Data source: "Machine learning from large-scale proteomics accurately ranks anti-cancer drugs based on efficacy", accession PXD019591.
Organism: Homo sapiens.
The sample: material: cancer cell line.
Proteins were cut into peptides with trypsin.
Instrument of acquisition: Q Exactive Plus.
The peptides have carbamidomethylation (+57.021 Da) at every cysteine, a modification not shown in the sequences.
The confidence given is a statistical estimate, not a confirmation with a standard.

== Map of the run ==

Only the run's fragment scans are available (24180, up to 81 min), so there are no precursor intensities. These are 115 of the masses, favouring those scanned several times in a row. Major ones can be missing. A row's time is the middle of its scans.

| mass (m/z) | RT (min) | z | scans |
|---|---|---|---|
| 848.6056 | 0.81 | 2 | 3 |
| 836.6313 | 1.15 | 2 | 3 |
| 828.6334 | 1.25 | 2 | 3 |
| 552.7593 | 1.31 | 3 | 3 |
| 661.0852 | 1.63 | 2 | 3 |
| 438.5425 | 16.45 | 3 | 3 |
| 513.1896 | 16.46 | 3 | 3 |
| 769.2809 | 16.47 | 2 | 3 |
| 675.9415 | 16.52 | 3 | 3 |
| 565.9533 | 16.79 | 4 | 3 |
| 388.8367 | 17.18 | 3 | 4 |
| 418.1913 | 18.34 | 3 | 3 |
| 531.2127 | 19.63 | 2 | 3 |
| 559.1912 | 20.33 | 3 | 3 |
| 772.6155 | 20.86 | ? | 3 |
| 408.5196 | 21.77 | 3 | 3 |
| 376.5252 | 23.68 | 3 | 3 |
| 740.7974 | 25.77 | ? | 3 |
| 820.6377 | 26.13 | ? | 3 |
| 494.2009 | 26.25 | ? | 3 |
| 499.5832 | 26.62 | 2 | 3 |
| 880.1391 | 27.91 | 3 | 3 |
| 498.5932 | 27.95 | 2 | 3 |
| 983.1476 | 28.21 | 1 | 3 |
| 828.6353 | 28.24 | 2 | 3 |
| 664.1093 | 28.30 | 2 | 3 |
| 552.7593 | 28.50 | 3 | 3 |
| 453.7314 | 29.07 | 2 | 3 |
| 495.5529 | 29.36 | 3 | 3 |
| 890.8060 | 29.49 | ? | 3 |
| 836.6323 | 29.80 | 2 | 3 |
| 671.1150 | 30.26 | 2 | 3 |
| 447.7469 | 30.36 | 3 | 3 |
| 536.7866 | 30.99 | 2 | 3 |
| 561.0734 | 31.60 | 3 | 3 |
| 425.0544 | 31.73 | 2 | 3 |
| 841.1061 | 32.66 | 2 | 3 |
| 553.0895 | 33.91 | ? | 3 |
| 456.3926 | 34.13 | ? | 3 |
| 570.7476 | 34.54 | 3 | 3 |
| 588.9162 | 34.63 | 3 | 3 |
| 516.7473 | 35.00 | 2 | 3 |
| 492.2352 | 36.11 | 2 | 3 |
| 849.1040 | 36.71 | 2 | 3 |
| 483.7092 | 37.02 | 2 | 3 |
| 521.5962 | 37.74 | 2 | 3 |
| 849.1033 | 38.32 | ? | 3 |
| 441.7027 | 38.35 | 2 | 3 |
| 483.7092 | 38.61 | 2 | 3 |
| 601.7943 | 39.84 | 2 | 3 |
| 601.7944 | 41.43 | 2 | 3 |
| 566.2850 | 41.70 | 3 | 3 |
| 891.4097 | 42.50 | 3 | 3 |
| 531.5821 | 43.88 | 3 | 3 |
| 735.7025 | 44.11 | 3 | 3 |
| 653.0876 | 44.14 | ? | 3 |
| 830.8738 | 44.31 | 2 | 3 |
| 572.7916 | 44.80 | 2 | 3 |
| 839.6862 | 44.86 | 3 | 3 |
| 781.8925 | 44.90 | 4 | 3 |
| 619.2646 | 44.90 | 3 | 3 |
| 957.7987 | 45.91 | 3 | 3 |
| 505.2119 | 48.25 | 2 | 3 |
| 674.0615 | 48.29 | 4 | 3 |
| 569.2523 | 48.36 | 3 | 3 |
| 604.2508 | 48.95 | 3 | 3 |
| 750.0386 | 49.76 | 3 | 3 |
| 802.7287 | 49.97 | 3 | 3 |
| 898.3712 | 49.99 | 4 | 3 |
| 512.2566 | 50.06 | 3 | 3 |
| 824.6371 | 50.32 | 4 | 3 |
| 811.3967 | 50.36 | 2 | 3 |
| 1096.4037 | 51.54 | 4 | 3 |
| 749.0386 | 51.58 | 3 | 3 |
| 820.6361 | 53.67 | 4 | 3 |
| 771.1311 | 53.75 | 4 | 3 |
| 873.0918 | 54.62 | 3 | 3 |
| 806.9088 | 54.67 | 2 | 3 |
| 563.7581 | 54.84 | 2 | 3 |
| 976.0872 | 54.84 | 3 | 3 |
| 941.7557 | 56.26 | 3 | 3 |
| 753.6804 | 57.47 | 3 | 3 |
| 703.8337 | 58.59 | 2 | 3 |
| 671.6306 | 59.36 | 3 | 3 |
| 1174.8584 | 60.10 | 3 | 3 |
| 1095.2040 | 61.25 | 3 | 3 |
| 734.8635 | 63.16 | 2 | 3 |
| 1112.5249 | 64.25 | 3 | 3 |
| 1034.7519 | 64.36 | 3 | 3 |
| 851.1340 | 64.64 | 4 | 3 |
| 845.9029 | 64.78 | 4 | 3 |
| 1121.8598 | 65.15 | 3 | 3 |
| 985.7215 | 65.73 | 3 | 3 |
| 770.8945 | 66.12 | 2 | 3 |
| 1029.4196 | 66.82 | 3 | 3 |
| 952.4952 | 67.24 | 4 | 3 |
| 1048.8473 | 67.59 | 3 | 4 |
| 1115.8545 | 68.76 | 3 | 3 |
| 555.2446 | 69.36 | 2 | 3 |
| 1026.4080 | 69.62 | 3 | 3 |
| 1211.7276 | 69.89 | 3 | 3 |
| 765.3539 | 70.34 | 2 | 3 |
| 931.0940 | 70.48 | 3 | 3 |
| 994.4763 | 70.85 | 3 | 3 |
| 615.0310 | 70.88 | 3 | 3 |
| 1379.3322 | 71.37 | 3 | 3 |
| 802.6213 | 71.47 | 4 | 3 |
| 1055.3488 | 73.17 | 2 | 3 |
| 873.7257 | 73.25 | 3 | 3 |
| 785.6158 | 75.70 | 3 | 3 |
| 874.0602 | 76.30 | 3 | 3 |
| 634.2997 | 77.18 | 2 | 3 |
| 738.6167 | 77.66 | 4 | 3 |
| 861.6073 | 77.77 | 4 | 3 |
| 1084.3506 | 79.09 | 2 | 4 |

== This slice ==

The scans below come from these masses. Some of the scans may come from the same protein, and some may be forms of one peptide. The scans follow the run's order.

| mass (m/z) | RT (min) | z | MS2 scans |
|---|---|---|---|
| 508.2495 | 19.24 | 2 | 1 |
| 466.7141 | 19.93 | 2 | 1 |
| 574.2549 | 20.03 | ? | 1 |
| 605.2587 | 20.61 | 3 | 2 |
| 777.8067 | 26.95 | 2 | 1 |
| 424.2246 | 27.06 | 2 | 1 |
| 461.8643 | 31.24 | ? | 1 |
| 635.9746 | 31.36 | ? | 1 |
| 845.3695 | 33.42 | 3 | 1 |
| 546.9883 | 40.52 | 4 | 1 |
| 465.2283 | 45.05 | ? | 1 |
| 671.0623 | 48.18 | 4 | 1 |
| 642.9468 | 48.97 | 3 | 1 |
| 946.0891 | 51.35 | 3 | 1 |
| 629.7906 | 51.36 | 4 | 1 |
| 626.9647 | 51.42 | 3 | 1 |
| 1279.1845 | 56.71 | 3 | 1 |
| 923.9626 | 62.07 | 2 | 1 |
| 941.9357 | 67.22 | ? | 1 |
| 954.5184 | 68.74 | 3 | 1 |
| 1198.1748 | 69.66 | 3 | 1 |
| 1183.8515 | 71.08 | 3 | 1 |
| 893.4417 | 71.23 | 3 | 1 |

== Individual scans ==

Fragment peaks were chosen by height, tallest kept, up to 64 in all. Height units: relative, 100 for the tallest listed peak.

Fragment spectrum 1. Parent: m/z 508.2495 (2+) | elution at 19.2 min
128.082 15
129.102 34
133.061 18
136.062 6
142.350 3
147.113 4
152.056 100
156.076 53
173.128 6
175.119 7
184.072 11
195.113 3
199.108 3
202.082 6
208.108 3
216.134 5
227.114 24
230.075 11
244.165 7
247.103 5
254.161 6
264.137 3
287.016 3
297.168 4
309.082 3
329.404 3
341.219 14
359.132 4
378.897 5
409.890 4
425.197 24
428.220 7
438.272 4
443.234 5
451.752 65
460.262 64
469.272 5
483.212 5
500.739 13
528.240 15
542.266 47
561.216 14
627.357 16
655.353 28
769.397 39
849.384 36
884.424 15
Peak assignments:
m/z 133.061: y1
m/z 247.103: y2
m/z 254.161: b2
m/z 428.220: b4
m/z 542.266: b5
m/z 655.353: b6
m/z 769.397: b7
m/z 230.075: y2-17
m/z 627.357: a6
Best hit: RPSSNLNNN
Chance of being right: 0.99
Protein: G patch domain-containing protein 2 (GPATCH2, Q9NW75)

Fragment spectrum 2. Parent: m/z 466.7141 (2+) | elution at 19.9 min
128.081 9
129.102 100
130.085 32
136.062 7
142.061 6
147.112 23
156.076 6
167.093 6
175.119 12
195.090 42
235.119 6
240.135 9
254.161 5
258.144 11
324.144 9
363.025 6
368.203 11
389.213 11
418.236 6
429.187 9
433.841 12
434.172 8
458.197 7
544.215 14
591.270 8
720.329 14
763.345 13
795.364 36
Peak assignments:
m/z 147.112: y1
m/z 389.213: y3
m/z 591.270: y5
m/z 795.364: y7
m/z 195.090: b2
m/z 429.187: b4
m/z 544.215: b5
m/z 129.102: y1-18
m/z 130.085: y1-17
m/z 258.144: y2-17
m/z 720.329: y6-18
m/z 324.144: b3-18
m/z 167.093: a2
m/z 458.197: precursor-17^2
Best hit: HGFSDNQK
Chance of being right: 0.99
Protein: PEST proteolytic signal-containing nuclear protein (PCNP, Q8WW12)

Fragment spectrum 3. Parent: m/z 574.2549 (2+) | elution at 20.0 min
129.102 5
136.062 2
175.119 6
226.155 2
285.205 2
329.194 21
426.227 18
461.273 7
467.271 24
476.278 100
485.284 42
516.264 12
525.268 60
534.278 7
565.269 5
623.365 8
Peak assignments:
m/z 175.119: y1
m/z 329.194: y3
m/z 285.205: b2
m/z 525.268: precursor-98^2
Best hit: KRS(ph)SLS(ph)PGR
Chance of being right: 0.55
Competing matches: KRSS(ph)LS(ph)PGR [0.20]; KRS(ph)S(ph)LSPGR [0.15]
These differ only in where the modification sits.
Protein: Probable ATP-dependent RNA helicase DDX23 (DDX23, Q9BUQ8)

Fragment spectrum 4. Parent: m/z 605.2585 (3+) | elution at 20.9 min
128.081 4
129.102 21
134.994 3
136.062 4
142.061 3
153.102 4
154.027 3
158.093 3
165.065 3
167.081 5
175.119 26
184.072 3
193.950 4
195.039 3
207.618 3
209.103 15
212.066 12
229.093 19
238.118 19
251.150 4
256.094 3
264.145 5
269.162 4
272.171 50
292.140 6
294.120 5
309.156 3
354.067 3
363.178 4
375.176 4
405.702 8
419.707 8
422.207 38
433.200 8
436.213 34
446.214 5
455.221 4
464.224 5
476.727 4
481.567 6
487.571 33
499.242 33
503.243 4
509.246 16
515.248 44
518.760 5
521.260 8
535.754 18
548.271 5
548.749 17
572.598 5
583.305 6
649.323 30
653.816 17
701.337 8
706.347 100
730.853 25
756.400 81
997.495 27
Peak assignments:
m/z 175.119: y1
m/z 521.260: y5
m/z 649.323: y7
m/z 706.347: y8
m/z 422.207: y9^2
m/z 499.242: y11^2
m/z 653.816: y14^2
m/z 730.853: y16^2
m/z 487.571: y16^3
m/z 354.067: b3
m/z 158.093: y1-17
m/z 256.094: b3-98
m/z 572.598: precursor-98^3
m/z 292.140: int. PGH
m/z 363.178: int. PGHA
m/z 464.224: int. PGHAT
Best hit: GDT(ph)PGHATPGHGGATSSAR
Chance of being right: 0.90
Protein: Splicing factor 3B subunit 1 (SF3B1, O75533)

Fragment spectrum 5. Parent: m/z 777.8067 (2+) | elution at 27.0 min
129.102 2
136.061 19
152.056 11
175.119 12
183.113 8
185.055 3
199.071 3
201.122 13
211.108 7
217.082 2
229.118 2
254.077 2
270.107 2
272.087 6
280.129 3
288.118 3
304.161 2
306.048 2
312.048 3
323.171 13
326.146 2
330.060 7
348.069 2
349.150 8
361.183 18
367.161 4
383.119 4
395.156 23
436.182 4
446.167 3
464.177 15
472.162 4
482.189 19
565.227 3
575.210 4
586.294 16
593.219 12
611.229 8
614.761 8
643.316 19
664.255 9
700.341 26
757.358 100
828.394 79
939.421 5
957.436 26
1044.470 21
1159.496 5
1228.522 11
Peak assignments:
m/z 175.119: y1
m/z 304.161: y2
m/z 361.183: y3
m/z 586.294: y5
m/z 643.316: y6
m/z 700.341: y7
m/z 757.358: y8
m/z 828.394: y9
m/z 957.436: y10
m/z 1044.470: y11
m/z 1159.496: y12
m/z 229.118: b2
m/z 939.421: y10-18
m/z 1228.522: y13-98
m/z 614.761: y13-98^2
m/z 211.108: b2-18
m/z 201.122: a2
m/z 199.071: int. SE-18
m/z 217.082: int. SE
m/z 270.107: int. SEA-18
m/z 288.118: int. SEA
Best hit: EVS(ph)DSEAGGGPQGER
Chance of being right: 0.99
Protein: HIRA-interacting protein 3 (HIRIP3, Q9BW71)

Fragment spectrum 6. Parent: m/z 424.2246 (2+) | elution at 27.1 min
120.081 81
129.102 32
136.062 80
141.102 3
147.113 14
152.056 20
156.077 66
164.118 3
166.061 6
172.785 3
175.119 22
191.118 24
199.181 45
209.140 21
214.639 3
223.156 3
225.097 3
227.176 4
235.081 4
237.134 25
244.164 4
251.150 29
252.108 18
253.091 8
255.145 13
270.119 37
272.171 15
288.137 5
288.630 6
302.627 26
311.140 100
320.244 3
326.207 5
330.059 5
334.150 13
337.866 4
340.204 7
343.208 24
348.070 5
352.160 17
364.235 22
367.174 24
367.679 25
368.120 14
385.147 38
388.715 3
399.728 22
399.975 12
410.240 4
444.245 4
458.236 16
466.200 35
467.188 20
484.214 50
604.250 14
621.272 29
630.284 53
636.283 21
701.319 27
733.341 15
Peak assignments:
m/z 156.077: y1
m/z 270.119: y2
m/z 385.147: y3
m/z 484.214: y4
m/z 621.272: y5
m/z 311.140: y5^2
m/z 367.679: y6^2
m/z 227.176: b2
m/z 364.235: b3
m/z 252.108: y2-18
m/z 253.091: y2-17
m/z 368.120: y3-17
m/z 466.200: y4-18
m/z 467.188: y4-17
m/z 604.250: y5-17
m/z 302.627: y5-17^2
m/z 199.181: a2
m/z 209.140: int. HV-28
m/z 223.156: int. LH-28
m/z 237.134: int. HV
m/z 251.150: int. LH
m/z 352.160: int. HVD
Best hit: ILHVDNH
Chance of being right: 0.99
Protein: Proteasome subunit alpha type-1 (PSMA1, P25786)

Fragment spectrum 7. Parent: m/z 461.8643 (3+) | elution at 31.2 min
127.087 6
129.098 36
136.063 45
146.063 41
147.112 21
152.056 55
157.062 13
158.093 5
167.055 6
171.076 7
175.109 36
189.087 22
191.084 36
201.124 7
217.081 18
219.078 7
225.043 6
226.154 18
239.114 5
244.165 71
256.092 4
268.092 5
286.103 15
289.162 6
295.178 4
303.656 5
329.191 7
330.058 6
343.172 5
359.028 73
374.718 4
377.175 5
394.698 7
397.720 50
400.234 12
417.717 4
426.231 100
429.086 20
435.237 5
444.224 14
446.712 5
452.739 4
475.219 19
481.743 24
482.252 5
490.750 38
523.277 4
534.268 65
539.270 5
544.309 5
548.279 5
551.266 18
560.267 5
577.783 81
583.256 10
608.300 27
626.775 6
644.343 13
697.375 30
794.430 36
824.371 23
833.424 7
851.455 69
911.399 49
Peak assignments:
m/z 147.112: y1
m/z 244.165: y2
m/z 446.712: y7^2
m/z 475.219: y8^2
m/z 583.256: y10^2
m/z 626.775: y11^2
m/z 219.078: b2
m/z 226.154: y2-18
m/z 444.224: y4-98
m/z 697.375: y6-98
m/z 794.430: y7-98
m/z 397.720: y7-98^2
m/z 851.455: y8-98
m/z 426.231: y8-98^2
m/z 490.750: y9-98^2
m/z 534.268: y10-98^2
m/z 577.783: y11-98^2
m/z 824.371: b8-18
m/z 191.084: a2
m/z 189.087: int. SE-28
m/z 217.081: int. SE
m/z 482.252: int. PPRM
Best hit: MSSEGPPRMS(ph)PK
Chance of being right: 0.99
Protein: Ataxin-2 (ATXN2, Q99700)

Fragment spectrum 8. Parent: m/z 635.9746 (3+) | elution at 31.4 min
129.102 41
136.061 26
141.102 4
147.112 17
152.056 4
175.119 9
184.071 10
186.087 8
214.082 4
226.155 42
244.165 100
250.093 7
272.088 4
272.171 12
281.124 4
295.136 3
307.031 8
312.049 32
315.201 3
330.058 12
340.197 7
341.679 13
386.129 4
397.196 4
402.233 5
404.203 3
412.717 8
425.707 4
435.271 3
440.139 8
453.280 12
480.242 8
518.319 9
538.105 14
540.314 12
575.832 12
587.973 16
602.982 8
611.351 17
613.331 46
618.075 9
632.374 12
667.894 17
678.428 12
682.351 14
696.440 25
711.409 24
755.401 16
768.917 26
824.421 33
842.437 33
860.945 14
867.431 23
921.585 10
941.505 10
Peak assignments:
m/z 147.112: y1
m/z 244.165: y2
m/z 315.201: y3
m/z 402.233: y4
m/z 613.331: y6
m/z 540.314: b6
m/z 611.351: b7
m/z 755.401: b9
m/z 842.437: b10
m/z 941.505: b11
m/z 129.102: y1-18
m/z 226.155: y2-18
m/z 682.351: y7-98
m/z 341.679: y7-98^2
m/z 867.431: y9-98
m/z 824.421: b10-18
m/z 412.717: b10-18^2
m/z 186.087: int. GQ
Best hit: KGSPGLASGSVGQS(ph)PNSAPK
Chance of being right: 0.99
Protein: Scavenger receptor class F member 1 (SCARF1, Q14162)

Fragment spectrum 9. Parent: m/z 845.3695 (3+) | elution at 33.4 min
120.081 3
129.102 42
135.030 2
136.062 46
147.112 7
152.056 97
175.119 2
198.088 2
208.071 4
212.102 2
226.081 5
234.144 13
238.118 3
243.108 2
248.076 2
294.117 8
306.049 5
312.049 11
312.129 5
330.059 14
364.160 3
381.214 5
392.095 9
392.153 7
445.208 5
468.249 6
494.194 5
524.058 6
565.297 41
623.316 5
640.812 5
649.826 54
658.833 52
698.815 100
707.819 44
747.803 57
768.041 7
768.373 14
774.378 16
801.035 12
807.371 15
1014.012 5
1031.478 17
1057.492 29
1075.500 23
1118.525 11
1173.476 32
Peak assignments:
m/z 147.112: y1
m/z 234.144: y2
m/z 381.214: y3
m/z 468.249: y4
m/z 565.297: y5
m/z 1173.476: y10
m/z 243.108: b2
m/z 129.102: y1-18
m/z 1075.500: y10-98
m/z 1014.012: y19-98^2
m/z 226.081: b2-17
m/z 312.129: b3-98
m/z 392.095: b3-18
m/z 120.081: imm. F
Best hit: QNS(ph)PAGNKENIKPNETS(ph)PSFSK
Chance of being right: 0.70
Competing matches: QNS(ph)PAGNKENIKPNET(ph)SPSFSK [0.20]
These differ only in where the modification sits.
Protein: Ataxin-2 (ATXN2, Q99700)

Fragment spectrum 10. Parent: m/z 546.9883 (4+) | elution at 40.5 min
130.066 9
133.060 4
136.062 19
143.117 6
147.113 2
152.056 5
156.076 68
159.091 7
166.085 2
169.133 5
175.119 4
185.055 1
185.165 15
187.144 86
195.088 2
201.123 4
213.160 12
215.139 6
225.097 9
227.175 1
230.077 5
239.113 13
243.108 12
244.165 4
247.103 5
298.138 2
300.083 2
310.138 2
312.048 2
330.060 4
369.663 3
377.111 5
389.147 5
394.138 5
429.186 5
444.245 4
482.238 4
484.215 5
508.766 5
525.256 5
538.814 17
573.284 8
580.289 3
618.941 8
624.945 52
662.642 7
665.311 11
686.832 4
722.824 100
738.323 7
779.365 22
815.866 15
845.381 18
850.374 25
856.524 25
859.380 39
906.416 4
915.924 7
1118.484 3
Peak assignments:
m/z 156.076: y1
m/z 243.108: y2
m/z 429.186: y3
m/z 738.323: y6
m/z 369.663: y6^2
m/z 906.416: y8
m/z 580.289: y10^2
m/z 482.238: y12^3
m/z 525.256: y13^3
m/z 215.139: b2
m/z 225.097: y2-18
m/z 187.144: a2
m/z 310.138: int. PPD
m/z 389.147: int. DWS
m/z 159.091: imm. W
Best hit: TLDS(ph)DEERPRPAPPDWSH
Chance of being right: 0.95
Protein: HIRA-interacting protein 3 (HIRIP3, Q9BW71)

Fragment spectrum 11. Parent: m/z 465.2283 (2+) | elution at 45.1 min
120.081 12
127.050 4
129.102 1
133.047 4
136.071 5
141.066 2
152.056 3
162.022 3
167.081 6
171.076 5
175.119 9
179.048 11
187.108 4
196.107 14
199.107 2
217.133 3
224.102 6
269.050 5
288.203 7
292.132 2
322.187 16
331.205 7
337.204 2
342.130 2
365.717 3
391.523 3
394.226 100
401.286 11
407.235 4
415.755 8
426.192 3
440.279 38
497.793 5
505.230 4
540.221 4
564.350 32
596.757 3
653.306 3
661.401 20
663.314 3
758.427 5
Peak assignments:
m/z 175.119: y1
m/z 288.203: y2
m/z 401.286: y3
m/z 564.350: y4
m/z 661.401: y5
m/z 331.205: y5^2
m/z 269.050: b2
m/z 365.717: y6-98^2
m/z 171.076: b2-98
Best hit: TS(ph)PYILR
Chance of being right: 0.95
Protein: Centromere protein F (CENPF, P49454)

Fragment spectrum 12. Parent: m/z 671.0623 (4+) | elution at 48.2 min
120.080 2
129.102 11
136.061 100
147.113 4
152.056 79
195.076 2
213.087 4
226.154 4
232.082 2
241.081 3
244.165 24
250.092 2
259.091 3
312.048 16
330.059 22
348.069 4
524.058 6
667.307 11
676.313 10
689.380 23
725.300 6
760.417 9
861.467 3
Peak assignments:
m/z 147.113: y1
m/z 244.165: y2
m/z 689.380: y7
m/z 760.417: y8
m/z 861.467: y9
m/z 725.300: b12^2
m/z 129.102: y1-18
m/z 226.154: y2-18
m/z 676.313: b12-98^2
m/z 120.080: imm. F
Best hit: KS(ph)FSKEELMSSDLEETAGSTSIPK
Chance of being right: 0.30
Competing matches: KSFSKEELMS(ph)SDLEETAGSTSIPK [0.25]; KSFS(ph)KEELMSSDLEETAGSTSIPK [0.20]; KSFSKEELMSS(ph)DLEETAGSTSIPK [0.10]
These differ only in where the modification sits.
Protein: Nucleolar protein 56 (NOP56, O00567)

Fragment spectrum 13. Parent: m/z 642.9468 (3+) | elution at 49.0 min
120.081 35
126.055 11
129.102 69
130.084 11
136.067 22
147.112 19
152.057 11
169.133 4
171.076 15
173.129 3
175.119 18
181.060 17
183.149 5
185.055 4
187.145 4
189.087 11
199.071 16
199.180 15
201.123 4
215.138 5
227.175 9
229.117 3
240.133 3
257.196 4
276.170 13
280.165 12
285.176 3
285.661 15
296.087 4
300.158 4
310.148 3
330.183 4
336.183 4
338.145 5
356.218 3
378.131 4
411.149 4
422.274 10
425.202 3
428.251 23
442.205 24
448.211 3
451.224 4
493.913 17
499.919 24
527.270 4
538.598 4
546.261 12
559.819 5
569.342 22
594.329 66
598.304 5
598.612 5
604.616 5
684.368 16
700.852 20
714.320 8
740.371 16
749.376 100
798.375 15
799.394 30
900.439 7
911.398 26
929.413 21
Peak assignments:
m/z 147.112: y1
m/z 422.274: y3
m/z 569.342: y4
m/z 285.176: y4^2
m/z 684.368: y5
m/z 799.394: y6
m/z 900.439: y7
m/z 129.102: y1-18
m/z 257.196: y2-18
m/z 700.852: y12-98^2
m/z 749.376: y13-98^2
m/z 199.071: b2-18
m/z 411.149: b4-18
m/z 714.320: b6-18
m/z 929.413: b9-98
m/z 189.087: a2
m/z 276.170: int. FK
m/z 120.081: imm. F
Best hit: ESDPFRGS(ph)ATDDFFKK
Chance of being right: 0.98
Protein: Epidermal growth factor receptor substrate 15-like 1 (EPS15L1, Q9UBC2)

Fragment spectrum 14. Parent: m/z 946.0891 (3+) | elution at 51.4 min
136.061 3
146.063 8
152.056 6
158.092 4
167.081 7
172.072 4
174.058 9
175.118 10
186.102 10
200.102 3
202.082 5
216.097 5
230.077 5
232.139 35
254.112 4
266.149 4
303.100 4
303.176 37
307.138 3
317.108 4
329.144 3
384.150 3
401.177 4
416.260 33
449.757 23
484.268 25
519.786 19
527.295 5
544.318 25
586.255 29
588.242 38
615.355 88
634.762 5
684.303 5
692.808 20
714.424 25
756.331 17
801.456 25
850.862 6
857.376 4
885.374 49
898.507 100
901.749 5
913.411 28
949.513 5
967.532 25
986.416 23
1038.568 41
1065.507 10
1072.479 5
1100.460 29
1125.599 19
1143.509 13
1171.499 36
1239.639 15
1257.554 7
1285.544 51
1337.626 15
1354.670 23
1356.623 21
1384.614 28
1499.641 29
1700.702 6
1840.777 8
Peak assignments:
m/z 175.118: y1
m/z 232.139: y2
m/z 303.176: y3
m/z 416.260: y4
m/z 544.318: y5
m/z 615.355: y6
m/z 714.424: y7
m/z 801.456: y8
m/z 898.507: y9
m/z 449.757: y9^2
m/z 1065.507: y10
m/z 1337.626: y13
m/z 174.058: b1
m/z 303.100: b2
m/z 588.242: b4
m/z 756.331: b6
m/z 885.374: b7
m/z 986.416: b8
m/z 1100.460: b9
m/z 1171.499: b10
m/z 586.255: b10^2
m/z 1285.544: b11
m/z 1384.614: b12
m/z 692.808: b12^2
m/z 1499.641: b13
m/z 1700.702: b15
m/z 850.862: b15^2
m/z 158.092: y1-17
m/z 527.295: y5-17
m/z 967.532: y10-98
m/z 484.268: y10-98^2
m/z 1038.568: y11-98
m/z 519.786: y11-98^2
m/z 1125.599: y12-98
m/z 1239.639: y13-98
m/z 1354.670: y14-98
m/z 634.762: b11-17^2
m/z 1840.777: b17-98
m/z 146.063: a1
m/z 857.376: a7
m/z 1143.509: a10
m/z 1257.554: a11
m/z 1356.623: a12
m/z 200.102: int. AQ
m/z 202.082: int. NS
m/z 216.097: int. TN
m/z 230.077: int. DN
m/z 317.108: int. DNS
m/z 329.144: int. NVD
m/z 401.177: int. TNAN
Best hit: (ac)-MEERPAETNANVDNSAS(ph)PSVAQLAGR
Chance of being right: 0.99
Protein: CapZ-interacting protein (RCSD1, Q6JBY9)

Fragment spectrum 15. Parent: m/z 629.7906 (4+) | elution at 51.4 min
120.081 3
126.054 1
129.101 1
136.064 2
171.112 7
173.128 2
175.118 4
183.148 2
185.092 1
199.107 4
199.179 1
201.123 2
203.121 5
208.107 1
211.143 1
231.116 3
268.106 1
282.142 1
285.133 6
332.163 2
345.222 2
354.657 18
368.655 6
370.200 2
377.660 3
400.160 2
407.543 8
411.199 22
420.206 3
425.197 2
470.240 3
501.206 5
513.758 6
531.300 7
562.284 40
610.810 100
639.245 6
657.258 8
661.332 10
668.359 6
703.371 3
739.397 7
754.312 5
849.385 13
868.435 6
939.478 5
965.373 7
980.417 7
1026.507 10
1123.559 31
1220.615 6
Peak assignments:
m/z 175.118: y1
m/z 345.222: y3
m/z 531.300: y4
m/z 668.359: y5
m/z 739.397: y6
m/z 370.200: y6^2
m/z 868.435: y7
m/z 939.478: y8
m/z 470.240: y8^2
m/z 1026.507: y9
m/z 513.758: y9^2
m/z 1123.559: y10
m/z 562.284: y10^2
m/z 1220.615: y11
m/z 610.810: y11^2
m/z 407.543: y11^3
m/z 661.332: y12^2
m/z 285.133: b2
m/z 400.160: b3
m/z 501.206: b4
m/z 965.373: b8
m/z 657.258: b6-98
m/z 754.312: b7-98
m/z 377.660: b7-98^2
m/z 171.112: int. AV
m/z 173.128: int. VT-28
m/z 183.148: int. PL-28
m/z 185.092: int. PS
m/z 199.107: int. TP
m/z 201.123: int. VT
m/z 203.121: int. MV-28
m/z 211.143: int. PL
m/z 231.116: int. MV
m/z 282.142: int. PPS
m/z 332.163: int. MVT
m/z 120.081: imm. F
Best hit: FHDTSS(ph)PLMVTPPSAEAHWAVR
Chance of being right: 0.85
Competing matches: FHDTS(ph)SPLMVTPPSAEAHWAVR [0.15]
These differ only in where the modification sits.
Protein: Epidermal growth factor receptor substrate 15-like 1 (EPS15L1, Q9UBC2)

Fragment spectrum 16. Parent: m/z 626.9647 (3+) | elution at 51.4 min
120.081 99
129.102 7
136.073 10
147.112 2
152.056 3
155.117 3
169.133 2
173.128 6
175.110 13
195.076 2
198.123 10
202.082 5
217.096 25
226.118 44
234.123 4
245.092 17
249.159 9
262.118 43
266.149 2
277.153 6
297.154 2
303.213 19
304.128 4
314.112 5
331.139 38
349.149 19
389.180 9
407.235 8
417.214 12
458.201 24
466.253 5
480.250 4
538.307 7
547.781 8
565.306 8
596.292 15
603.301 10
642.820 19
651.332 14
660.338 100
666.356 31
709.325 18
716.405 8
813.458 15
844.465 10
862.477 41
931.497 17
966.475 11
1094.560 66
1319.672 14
Peak assignments:
m/z 147.112: y1
m/z 303.213: y2
m/z 565.306: y4
m/z 666.356: y5
m/z 862.477: y7
m/z 709.325: y11^2
m/z 262.118: b2
m/z 349.149: b3
m/z 129.102: y1-18
m/z 844.465: y7-18
m/z 931.497: y8-98
m/z 466.253: y8-98^2
m/z 1094.560: y9-98
m/z 547.781: y9-98^2
m/z 1319.672: y11-98
m/z 660.338: y11-98^2
m/z 245.092: b2-17
m/z 331.139: b3-18
m/z 234.123: a2
m/z 198.123: int. PQ-28
m/z 202.082: int. NS
m/z 226.118: int. PQ
m/z 389.180: int. PQY
m/z 120.081: imm. F
m/z 136.073: imm. Y
Best hit: FNSLPQYS(ph)PVTFDRK
Chance of being right: 0.99
Protein: HMG box transcription factor BBX (BBX, Q8WY36)

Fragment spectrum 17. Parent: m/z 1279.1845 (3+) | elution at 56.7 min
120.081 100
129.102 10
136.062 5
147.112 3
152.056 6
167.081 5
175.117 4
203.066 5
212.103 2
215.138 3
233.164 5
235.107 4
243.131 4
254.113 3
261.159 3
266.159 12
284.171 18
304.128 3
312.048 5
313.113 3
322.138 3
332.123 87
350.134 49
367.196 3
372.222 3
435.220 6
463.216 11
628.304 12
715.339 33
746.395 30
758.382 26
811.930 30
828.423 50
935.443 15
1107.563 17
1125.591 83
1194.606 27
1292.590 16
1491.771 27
Peak assignments:
m/z 147.112: y1
m/z 284.171: y2
m/z 628.304: y5
m/z 715.339: y6
m/z 828.423: y7
m/z 1125.591: y10
m/z 1292.590: y11
m/z 203.066: b2
m/z 350.134: b3
m/z 463.216: b4
m/z 129.102: y1-18
m/z 266.159: y2-18
m/z 1107.563: y10-18
m/z 1194.606: y11-98
m/z 1491.771: y14-98
m/z 746.395: y14-98^2
m/z 935.443: y17-98^2
m/z 332.123: b3-18
m/z 322.138: a3
m/z 435.220: a4
m/z 212.103: int. PN
m/z 215.138: int. IE-28
m/z 233.164: int. FI-28
m/z 235.107: int. SF
m/z 243.131: int. IE
m/z 261.159: int. FI
m/z 120.081: imm. F
Best hit: DSFIENS(ph)SSNCTSGSSKPNS(ph)PSIS(ph)PSILSNTEHK
Chance of being right: 0.40
Competing matches: DSFIENSS(ph)SNCTSGSSKPNS(ph)PSIS(ph)PSILSNTEHK [0.40]
These differ only in where the modification sits.
Protein: Ataxin-2 (ATXN2, Q99700), if the peptide is right

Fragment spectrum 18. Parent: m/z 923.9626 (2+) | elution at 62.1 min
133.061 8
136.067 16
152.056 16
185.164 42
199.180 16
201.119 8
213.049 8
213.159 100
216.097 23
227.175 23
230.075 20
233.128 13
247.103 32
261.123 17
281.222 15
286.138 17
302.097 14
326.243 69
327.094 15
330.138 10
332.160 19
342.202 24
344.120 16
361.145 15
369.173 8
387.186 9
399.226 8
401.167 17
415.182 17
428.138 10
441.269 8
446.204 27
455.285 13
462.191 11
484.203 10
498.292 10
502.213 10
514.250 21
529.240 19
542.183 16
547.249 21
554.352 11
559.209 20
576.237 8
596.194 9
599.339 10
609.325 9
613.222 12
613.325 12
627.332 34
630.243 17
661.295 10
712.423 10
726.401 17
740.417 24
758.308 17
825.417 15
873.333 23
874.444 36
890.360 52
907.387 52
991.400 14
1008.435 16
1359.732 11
Peak assignments:
m/z 133.061: y1
m/z 247.103: y2
m/z 361.145: y3
m/z 462.191: y4
m/z 576.237: y5
m/z 907.387: y8
m/z 1008.435: y9
m/z 213.159: b2
m/z 326.243: b3
m/z 554.352: b5
m/z 740.417: b7
m/z 230.075: y2-17
m/z 344.120: y3-17
m/z 559.209: y5-17
m/z 630.243: y6-17
m/z 890.360: y8-17
m/z 991.400: y9-17
m/z 185.164: a2
m/z 712.423: a7
m/z 199.180: int. LL-28
m/z 216.097: int. NT
m/z 227.175: int. LL
m/z 233.128: int. PY-28
m/z 261.123: int. PY
m/z 286.138: int. LDG
m/z 302.097: int. DGE
m/z 330.138: int. NTN
m/z 332.160: int. PYA
m/z 342.202: int. LLD
m/z 387.186: int. GEVT
m/z 399.226: int. LLDG
m/z 401.167: int. DGEV
m/z 415.182: int. LDGE
m/z 446.204: int. PYAN
m/z 455.285: int. LLLD
m/z 547.249: int. PYANT
m/z 661.295: int. PYANTN
Best hit: VLLLDGEVTPYANTNNN
Chance of being right: 0.99
Protein: Plasma membrane calcium-transporting ATPase 4 (ATP2B4, P23634)

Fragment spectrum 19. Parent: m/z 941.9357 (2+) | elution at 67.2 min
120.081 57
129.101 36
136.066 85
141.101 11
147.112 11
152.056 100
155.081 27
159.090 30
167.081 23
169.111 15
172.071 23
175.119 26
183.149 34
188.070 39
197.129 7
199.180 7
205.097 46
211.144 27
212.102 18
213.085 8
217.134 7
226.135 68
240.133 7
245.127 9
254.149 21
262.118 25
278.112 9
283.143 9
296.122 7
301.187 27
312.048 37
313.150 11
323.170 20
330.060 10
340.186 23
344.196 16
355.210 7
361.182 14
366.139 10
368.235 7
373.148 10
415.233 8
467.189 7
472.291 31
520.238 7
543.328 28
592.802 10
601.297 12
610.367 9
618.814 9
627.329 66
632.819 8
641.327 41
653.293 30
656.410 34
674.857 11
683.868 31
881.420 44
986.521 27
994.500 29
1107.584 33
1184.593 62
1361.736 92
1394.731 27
Peak assignments:
m/z 205.097: y1
m/z 262.118: y2
m/z 601.297: y5
m/z 472.291: b4
m/z 543.328: b5
m/z 656.410: b6
m/z 986.521: b10
m/z 373.148: y3-18
m/z 355.210: b3-18
m/z 1184.593: b12-98
m/z 592.802: b12-98^2
m/z 641.327: b13-98^2
m/z 1394.731: b14-98
m/z 340.186: int. PLE
m/z 344.196: int. PFV
m/z 415.233: int. PFVA
m/z 120.081: imm. F
m/z 159.090: imm. W
Best hit: KPFVALGSGEES(ph)PLEGW
Chance of being right: 0.98
Protein: tRNA-dihydrouridine(20) synthase [NAD(P)+]-like (DUS2, Q9NX74)

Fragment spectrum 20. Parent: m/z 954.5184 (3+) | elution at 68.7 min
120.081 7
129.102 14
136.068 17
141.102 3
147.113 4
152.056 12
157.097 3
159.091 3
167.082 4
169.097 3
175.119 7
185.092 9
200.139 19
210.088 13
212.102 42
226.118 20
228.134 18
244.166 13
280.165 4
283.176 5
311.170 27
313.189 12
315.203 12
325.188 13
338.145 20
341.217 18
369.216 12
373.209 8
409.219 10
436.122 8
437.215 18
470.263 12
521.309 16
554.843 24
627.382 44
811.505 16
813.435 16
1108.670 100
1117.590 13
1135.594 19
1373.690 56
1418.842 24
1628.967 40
Peak assignments:
m/z 147.113: y1
m/z 315.203: y3
m/z 627.382: y6
m/z 811.505: y8
m/z 1108.670: y11
m/z 554.843: y11^2
m/z 1418.842: y14
m/z 1628.967: y16
m/z 228.134: b2
m/z 341.217: b3
m/z 470.263: b4
m/z 129.102: y1-18
m/z 1135.594: b11-98
m/z 200.139: a2
m/z 141.102: int. PA-28
m/z 157.097: int. PS-28
m/z 167.082: int. PS-18
m/z 169.097: int. PA
m/z 185.092: int. PS
m/z 212.102: int. PN
m/z 311.170: int. PNV
m/z 313.189: int. PSK
m/z 325.188: int. LPN
m/z 369.216: int. PSIA
m/z 521.309: int. PLPNV
Best hit: NLLEIS(ph)GPETVPLPNVPSIALPSKPAK
Chance of being right: 0.70
Competing matches: NLLEISGPET(ph)VPLPNVPSIALPSKPAK [0.15]
These differ only in where the modification sits.
Protein: Charged multivesicular body protein 4b (CHMP4B, Q9H444)

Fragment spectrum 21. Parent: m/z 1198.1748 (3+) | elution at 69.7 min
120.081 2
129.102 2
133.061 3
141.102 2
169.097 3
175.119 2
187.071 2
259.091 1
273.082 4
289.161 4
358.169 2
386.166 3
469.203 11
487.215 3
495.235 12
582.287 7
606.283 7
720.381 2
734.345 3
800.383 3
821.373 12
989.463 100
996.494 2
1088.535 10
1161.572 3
Peak assignments:
m/z 175.119: y1
m/z 289.161: y2
m/z 606.283: y5
m/z 734.345: y6
m/z 821.373: y7
m/z 989.463: y9
m/z 495.235: y9^2
m/z 1088.535: y10
m/z 800.383: b7
m/z 1161.572: b10
m/z 996.494: b9-18
m/z 141.102: int. PA-28
m/z 169.097: int. PA
m/z 259.091: int. EE
m/z 120.081: imm. F
Best hit: DEKENLATLFGDMEDLT(ph)DEEEVPASQSTENR
Chance of being right: 0.75
Competing matches: DEKENLAT(ph)LFGDMEDLTDEEEVPASQSTENR [0.10]
These differ only in where the modification sits.
Protein: Protein MCM10 homolog (MCM10, Q7L590)

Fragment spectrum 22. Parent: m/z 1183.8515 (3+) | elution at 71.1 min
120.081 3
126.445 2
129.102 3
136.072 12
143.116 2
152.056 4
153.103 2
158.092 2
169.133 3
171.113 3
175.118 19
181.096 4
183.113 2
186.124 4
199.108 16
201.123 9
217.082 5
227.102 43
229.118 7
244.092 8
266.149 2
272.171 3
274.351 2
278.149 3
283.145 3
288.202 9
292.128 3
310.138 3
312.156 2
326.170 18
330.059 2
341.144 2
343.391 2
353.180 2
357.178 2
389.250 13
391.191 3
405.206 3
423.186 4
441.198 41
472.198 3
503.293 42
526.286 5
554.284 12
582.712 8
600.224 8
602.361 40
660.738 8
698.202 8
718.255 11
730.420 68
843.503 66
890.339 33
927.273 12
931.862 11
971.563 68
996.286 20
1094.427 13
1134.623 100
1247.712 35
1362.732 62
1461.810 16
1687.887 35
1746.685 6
Peak assignments:
m/z 175.118: y1
m/z 288.202: y2
m/z 389.250: y3
m/z 503.293: y4
m/z 602.361: y5
m/z 730.420: y6
m/z 843.503: y7
m/z 971.563: y8
m/z 1134.623: y9
m/z 1247.712: y10
m/z 1362.732: y11
m/z 1461.810: y12
m/z 1687.887: y14
m/z 186.124: b2
m/z 698.202: b6
m/z 927.273: b9
m/z 158.092: y1-17
m/z 600.224: b6-98
m/z 996.286: b10-98
m/z 660.738: b13-98^2
m/z 718.255: b14-98^2
m/z 171.113: int. TP-28
m/z 181.096: int. TP-18
m/z 199.108: int. TP
m/z 201.123: int. DI-28
m/z 217.082: int. DT
m/z 227.102: int. PE
m/z 229.118: int. DI
m/z 244.092: int. QD
m/z 292.128: int. YQ
m/z 326.170: int. PEV
m/z 357.178: int. QDI
m/z 441.198: int. PEVD
m/z 554.284: int. PEVDL
Best hit: KGS(ph)DDDGGDS(ph)PVQDIDTPEVDLYQLQVNTLR
Chance of being right: 0.98
Protein: Histone deacetylase complex subunit SAP30 (SAP30, O75446)

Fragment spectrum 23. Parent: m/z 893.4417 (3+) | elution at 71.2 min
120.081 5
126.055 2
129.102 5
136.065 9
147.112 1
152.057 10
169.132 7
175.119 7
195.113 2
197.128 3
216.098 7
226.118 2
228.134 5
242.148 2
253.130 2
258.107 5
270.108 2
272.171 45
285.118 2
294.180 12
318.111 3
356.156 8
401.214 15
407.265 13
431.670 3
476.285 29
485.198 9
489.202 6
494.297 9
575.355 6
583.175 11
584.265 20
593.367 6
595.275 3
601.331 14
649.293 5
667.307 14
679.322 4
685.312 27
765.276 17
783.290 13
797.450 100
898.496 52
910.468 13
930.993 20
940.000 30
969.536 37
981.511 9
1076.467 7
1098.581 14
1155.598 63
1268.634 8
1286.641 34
Peak assignments:
m/z 175.119: y1
m/z 272.171: y2
m/z 401.214: y3
m/z 601.331: y5
m/z 797.450: y7
m/z 898.496: y8
m/z 969.536: y9
m/z 1098.581: y10
m/z 1155.598: y11
m/z 216.098: b2
m/z 583.175: b5
m/z 783.290: b7
m/z 1076.467: b10
m/z 285.118: b3-98
m/z 356.156: b4-98
m/z 485.198: b5-98
m/z 584.265: b6-98
m/z 685.312: b7-98
m/z 765.276: b7-18
m/z 169.132: int. PV-28
m/z 195.113: int. PP
m/z 197.128: int. PV
m/z 258.107: int. GEA
m/z 294.180: int. PPV
m/z 407.265: int. PPVL
m/z 494.297: int. PPVLS
m/z 593.367: int. PPVLSV
Best hit: TNS(ph)AEVTPPVLSVM(ox)GEATPVSIEPR selected as M+1
Chance of being right: 0.85
Protein: Mitotic deacetylase-associated SANT domain protein (MIDEAS, Q6PJG2)

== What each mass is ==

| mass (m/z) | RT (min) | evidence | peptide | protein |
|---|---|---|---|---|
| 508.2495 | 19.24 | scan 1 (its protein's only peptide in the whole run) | RPSSNLNNN | GPATCH2 (rests on one peptide) |
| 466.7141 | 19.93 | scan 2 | HGFSDNQK | PCNP |
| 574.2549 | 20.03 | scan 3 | KRS(ph)SLS(ph)PGR (site uncertain) | DDX23 |
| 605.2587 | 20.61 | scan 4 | GDT(ph)PGHATPGHGGATSSAR | SF3B1 |
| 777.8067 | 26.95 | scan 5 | EVS(ph)DSEAGGGPQGER | HIRIP3 |
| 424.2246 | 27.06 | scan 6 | ILHVDNH | PSMA1 |
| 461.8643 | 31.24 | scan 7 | MSSEGPPRMS(ph)PK | ATXN2 |
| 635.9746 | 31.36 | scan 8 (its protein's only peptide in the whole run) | KGSPGLASGSVGQS(ph)PNSAPK | SCARF1 (rests on one peptide) |
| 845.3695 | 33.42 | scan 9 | QNS(ph)PAGNKENIKPNETS(ph)PSFSK (site uncertain) | ATXN2 |
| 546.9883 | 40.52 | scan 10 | TLDS(ph)DEERPRPAPPDWSH | HIRIP3 |
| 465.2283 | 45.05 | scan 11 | TS(ph)PYILR | CENPF |
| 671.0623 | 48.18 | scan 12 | KS(ph)FSKEELMSSDLEETAGSTSIPK (site uncertain) | NOP56 |
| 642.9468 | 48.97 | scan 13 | ESDPFRGS(ph)ATDDFFKK | EPS15L1 |
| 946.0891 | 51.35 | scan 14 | (ac)-MEERPAETNANVDNSAS(ph)PSVAQLAGR | RCSD1 |
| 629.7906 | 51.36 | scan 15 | FHDTSS(ph)PLMVTPPSAEAHWAVR (site uncertain) | EPS15L1 |
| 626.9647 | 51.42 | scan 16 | FNSLPQYS(ph)PVTFDRK | BBX |
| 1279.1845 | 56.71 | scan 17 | DSFIENS(ph)SSNCTSGSSKPNS(ph)PSIS(ph)PSILSNTEHK (only a guess) | ATXN2, if the peptide is right |
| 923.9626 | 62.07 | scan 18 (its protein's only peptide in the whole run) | VLLLDGEVTPYANTNNN | ATP2B4 (rests on one peptide) |
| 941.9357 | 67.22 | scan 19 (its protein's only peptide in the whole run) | KPFVALGSGEES(ph)PLEGW | DUS2 (rests on one peptide) |
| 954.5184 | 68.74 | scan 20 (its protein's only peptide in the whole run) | NLLEIS(ph)GPETVPLPNVPSIALPSKPAK (site uncertain) | CHMP4B (rests on one peptide) |
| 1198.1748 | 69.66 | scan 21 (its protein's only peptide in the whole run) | DEKENLATLFGDMEDLT(ph)DEEEVPASQSTENR (site uncertain) | MCM10 (rests on one peptide) |
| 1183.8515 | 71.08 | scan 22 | KGS(ph)DDDGGDS(ph)PVQDIDTPEVDLYQLQVNTLR | SAP30 |
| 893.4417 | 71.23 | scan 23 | TNS(ph)AEVTPPVLSVM(ox)GEATPVSIEPR selected as M+1 | MIDEAS |

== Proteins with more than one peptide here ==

- Scans 5 and 10: 2 peptides of HIRA-interacting protein 3 (HIRIP3, Q9BW71). These scans cover residues 368-382 and 527-544 of its 556 residues.
- Scans 7 and 9: 2 peptides of Ataxin-2 (ATXN2, Q99700). These scans cover residues 615-626 and 756-777 of its 1313 residues. Scan 17 may belong here too.
- Scans 13 and 15: 2 peptides of Epidermal growth factor receptor substrate 15-like 1 (EPS15L1, Q9UBC2). These scans cover residues 103-124 and 665-680 of its 864 residues.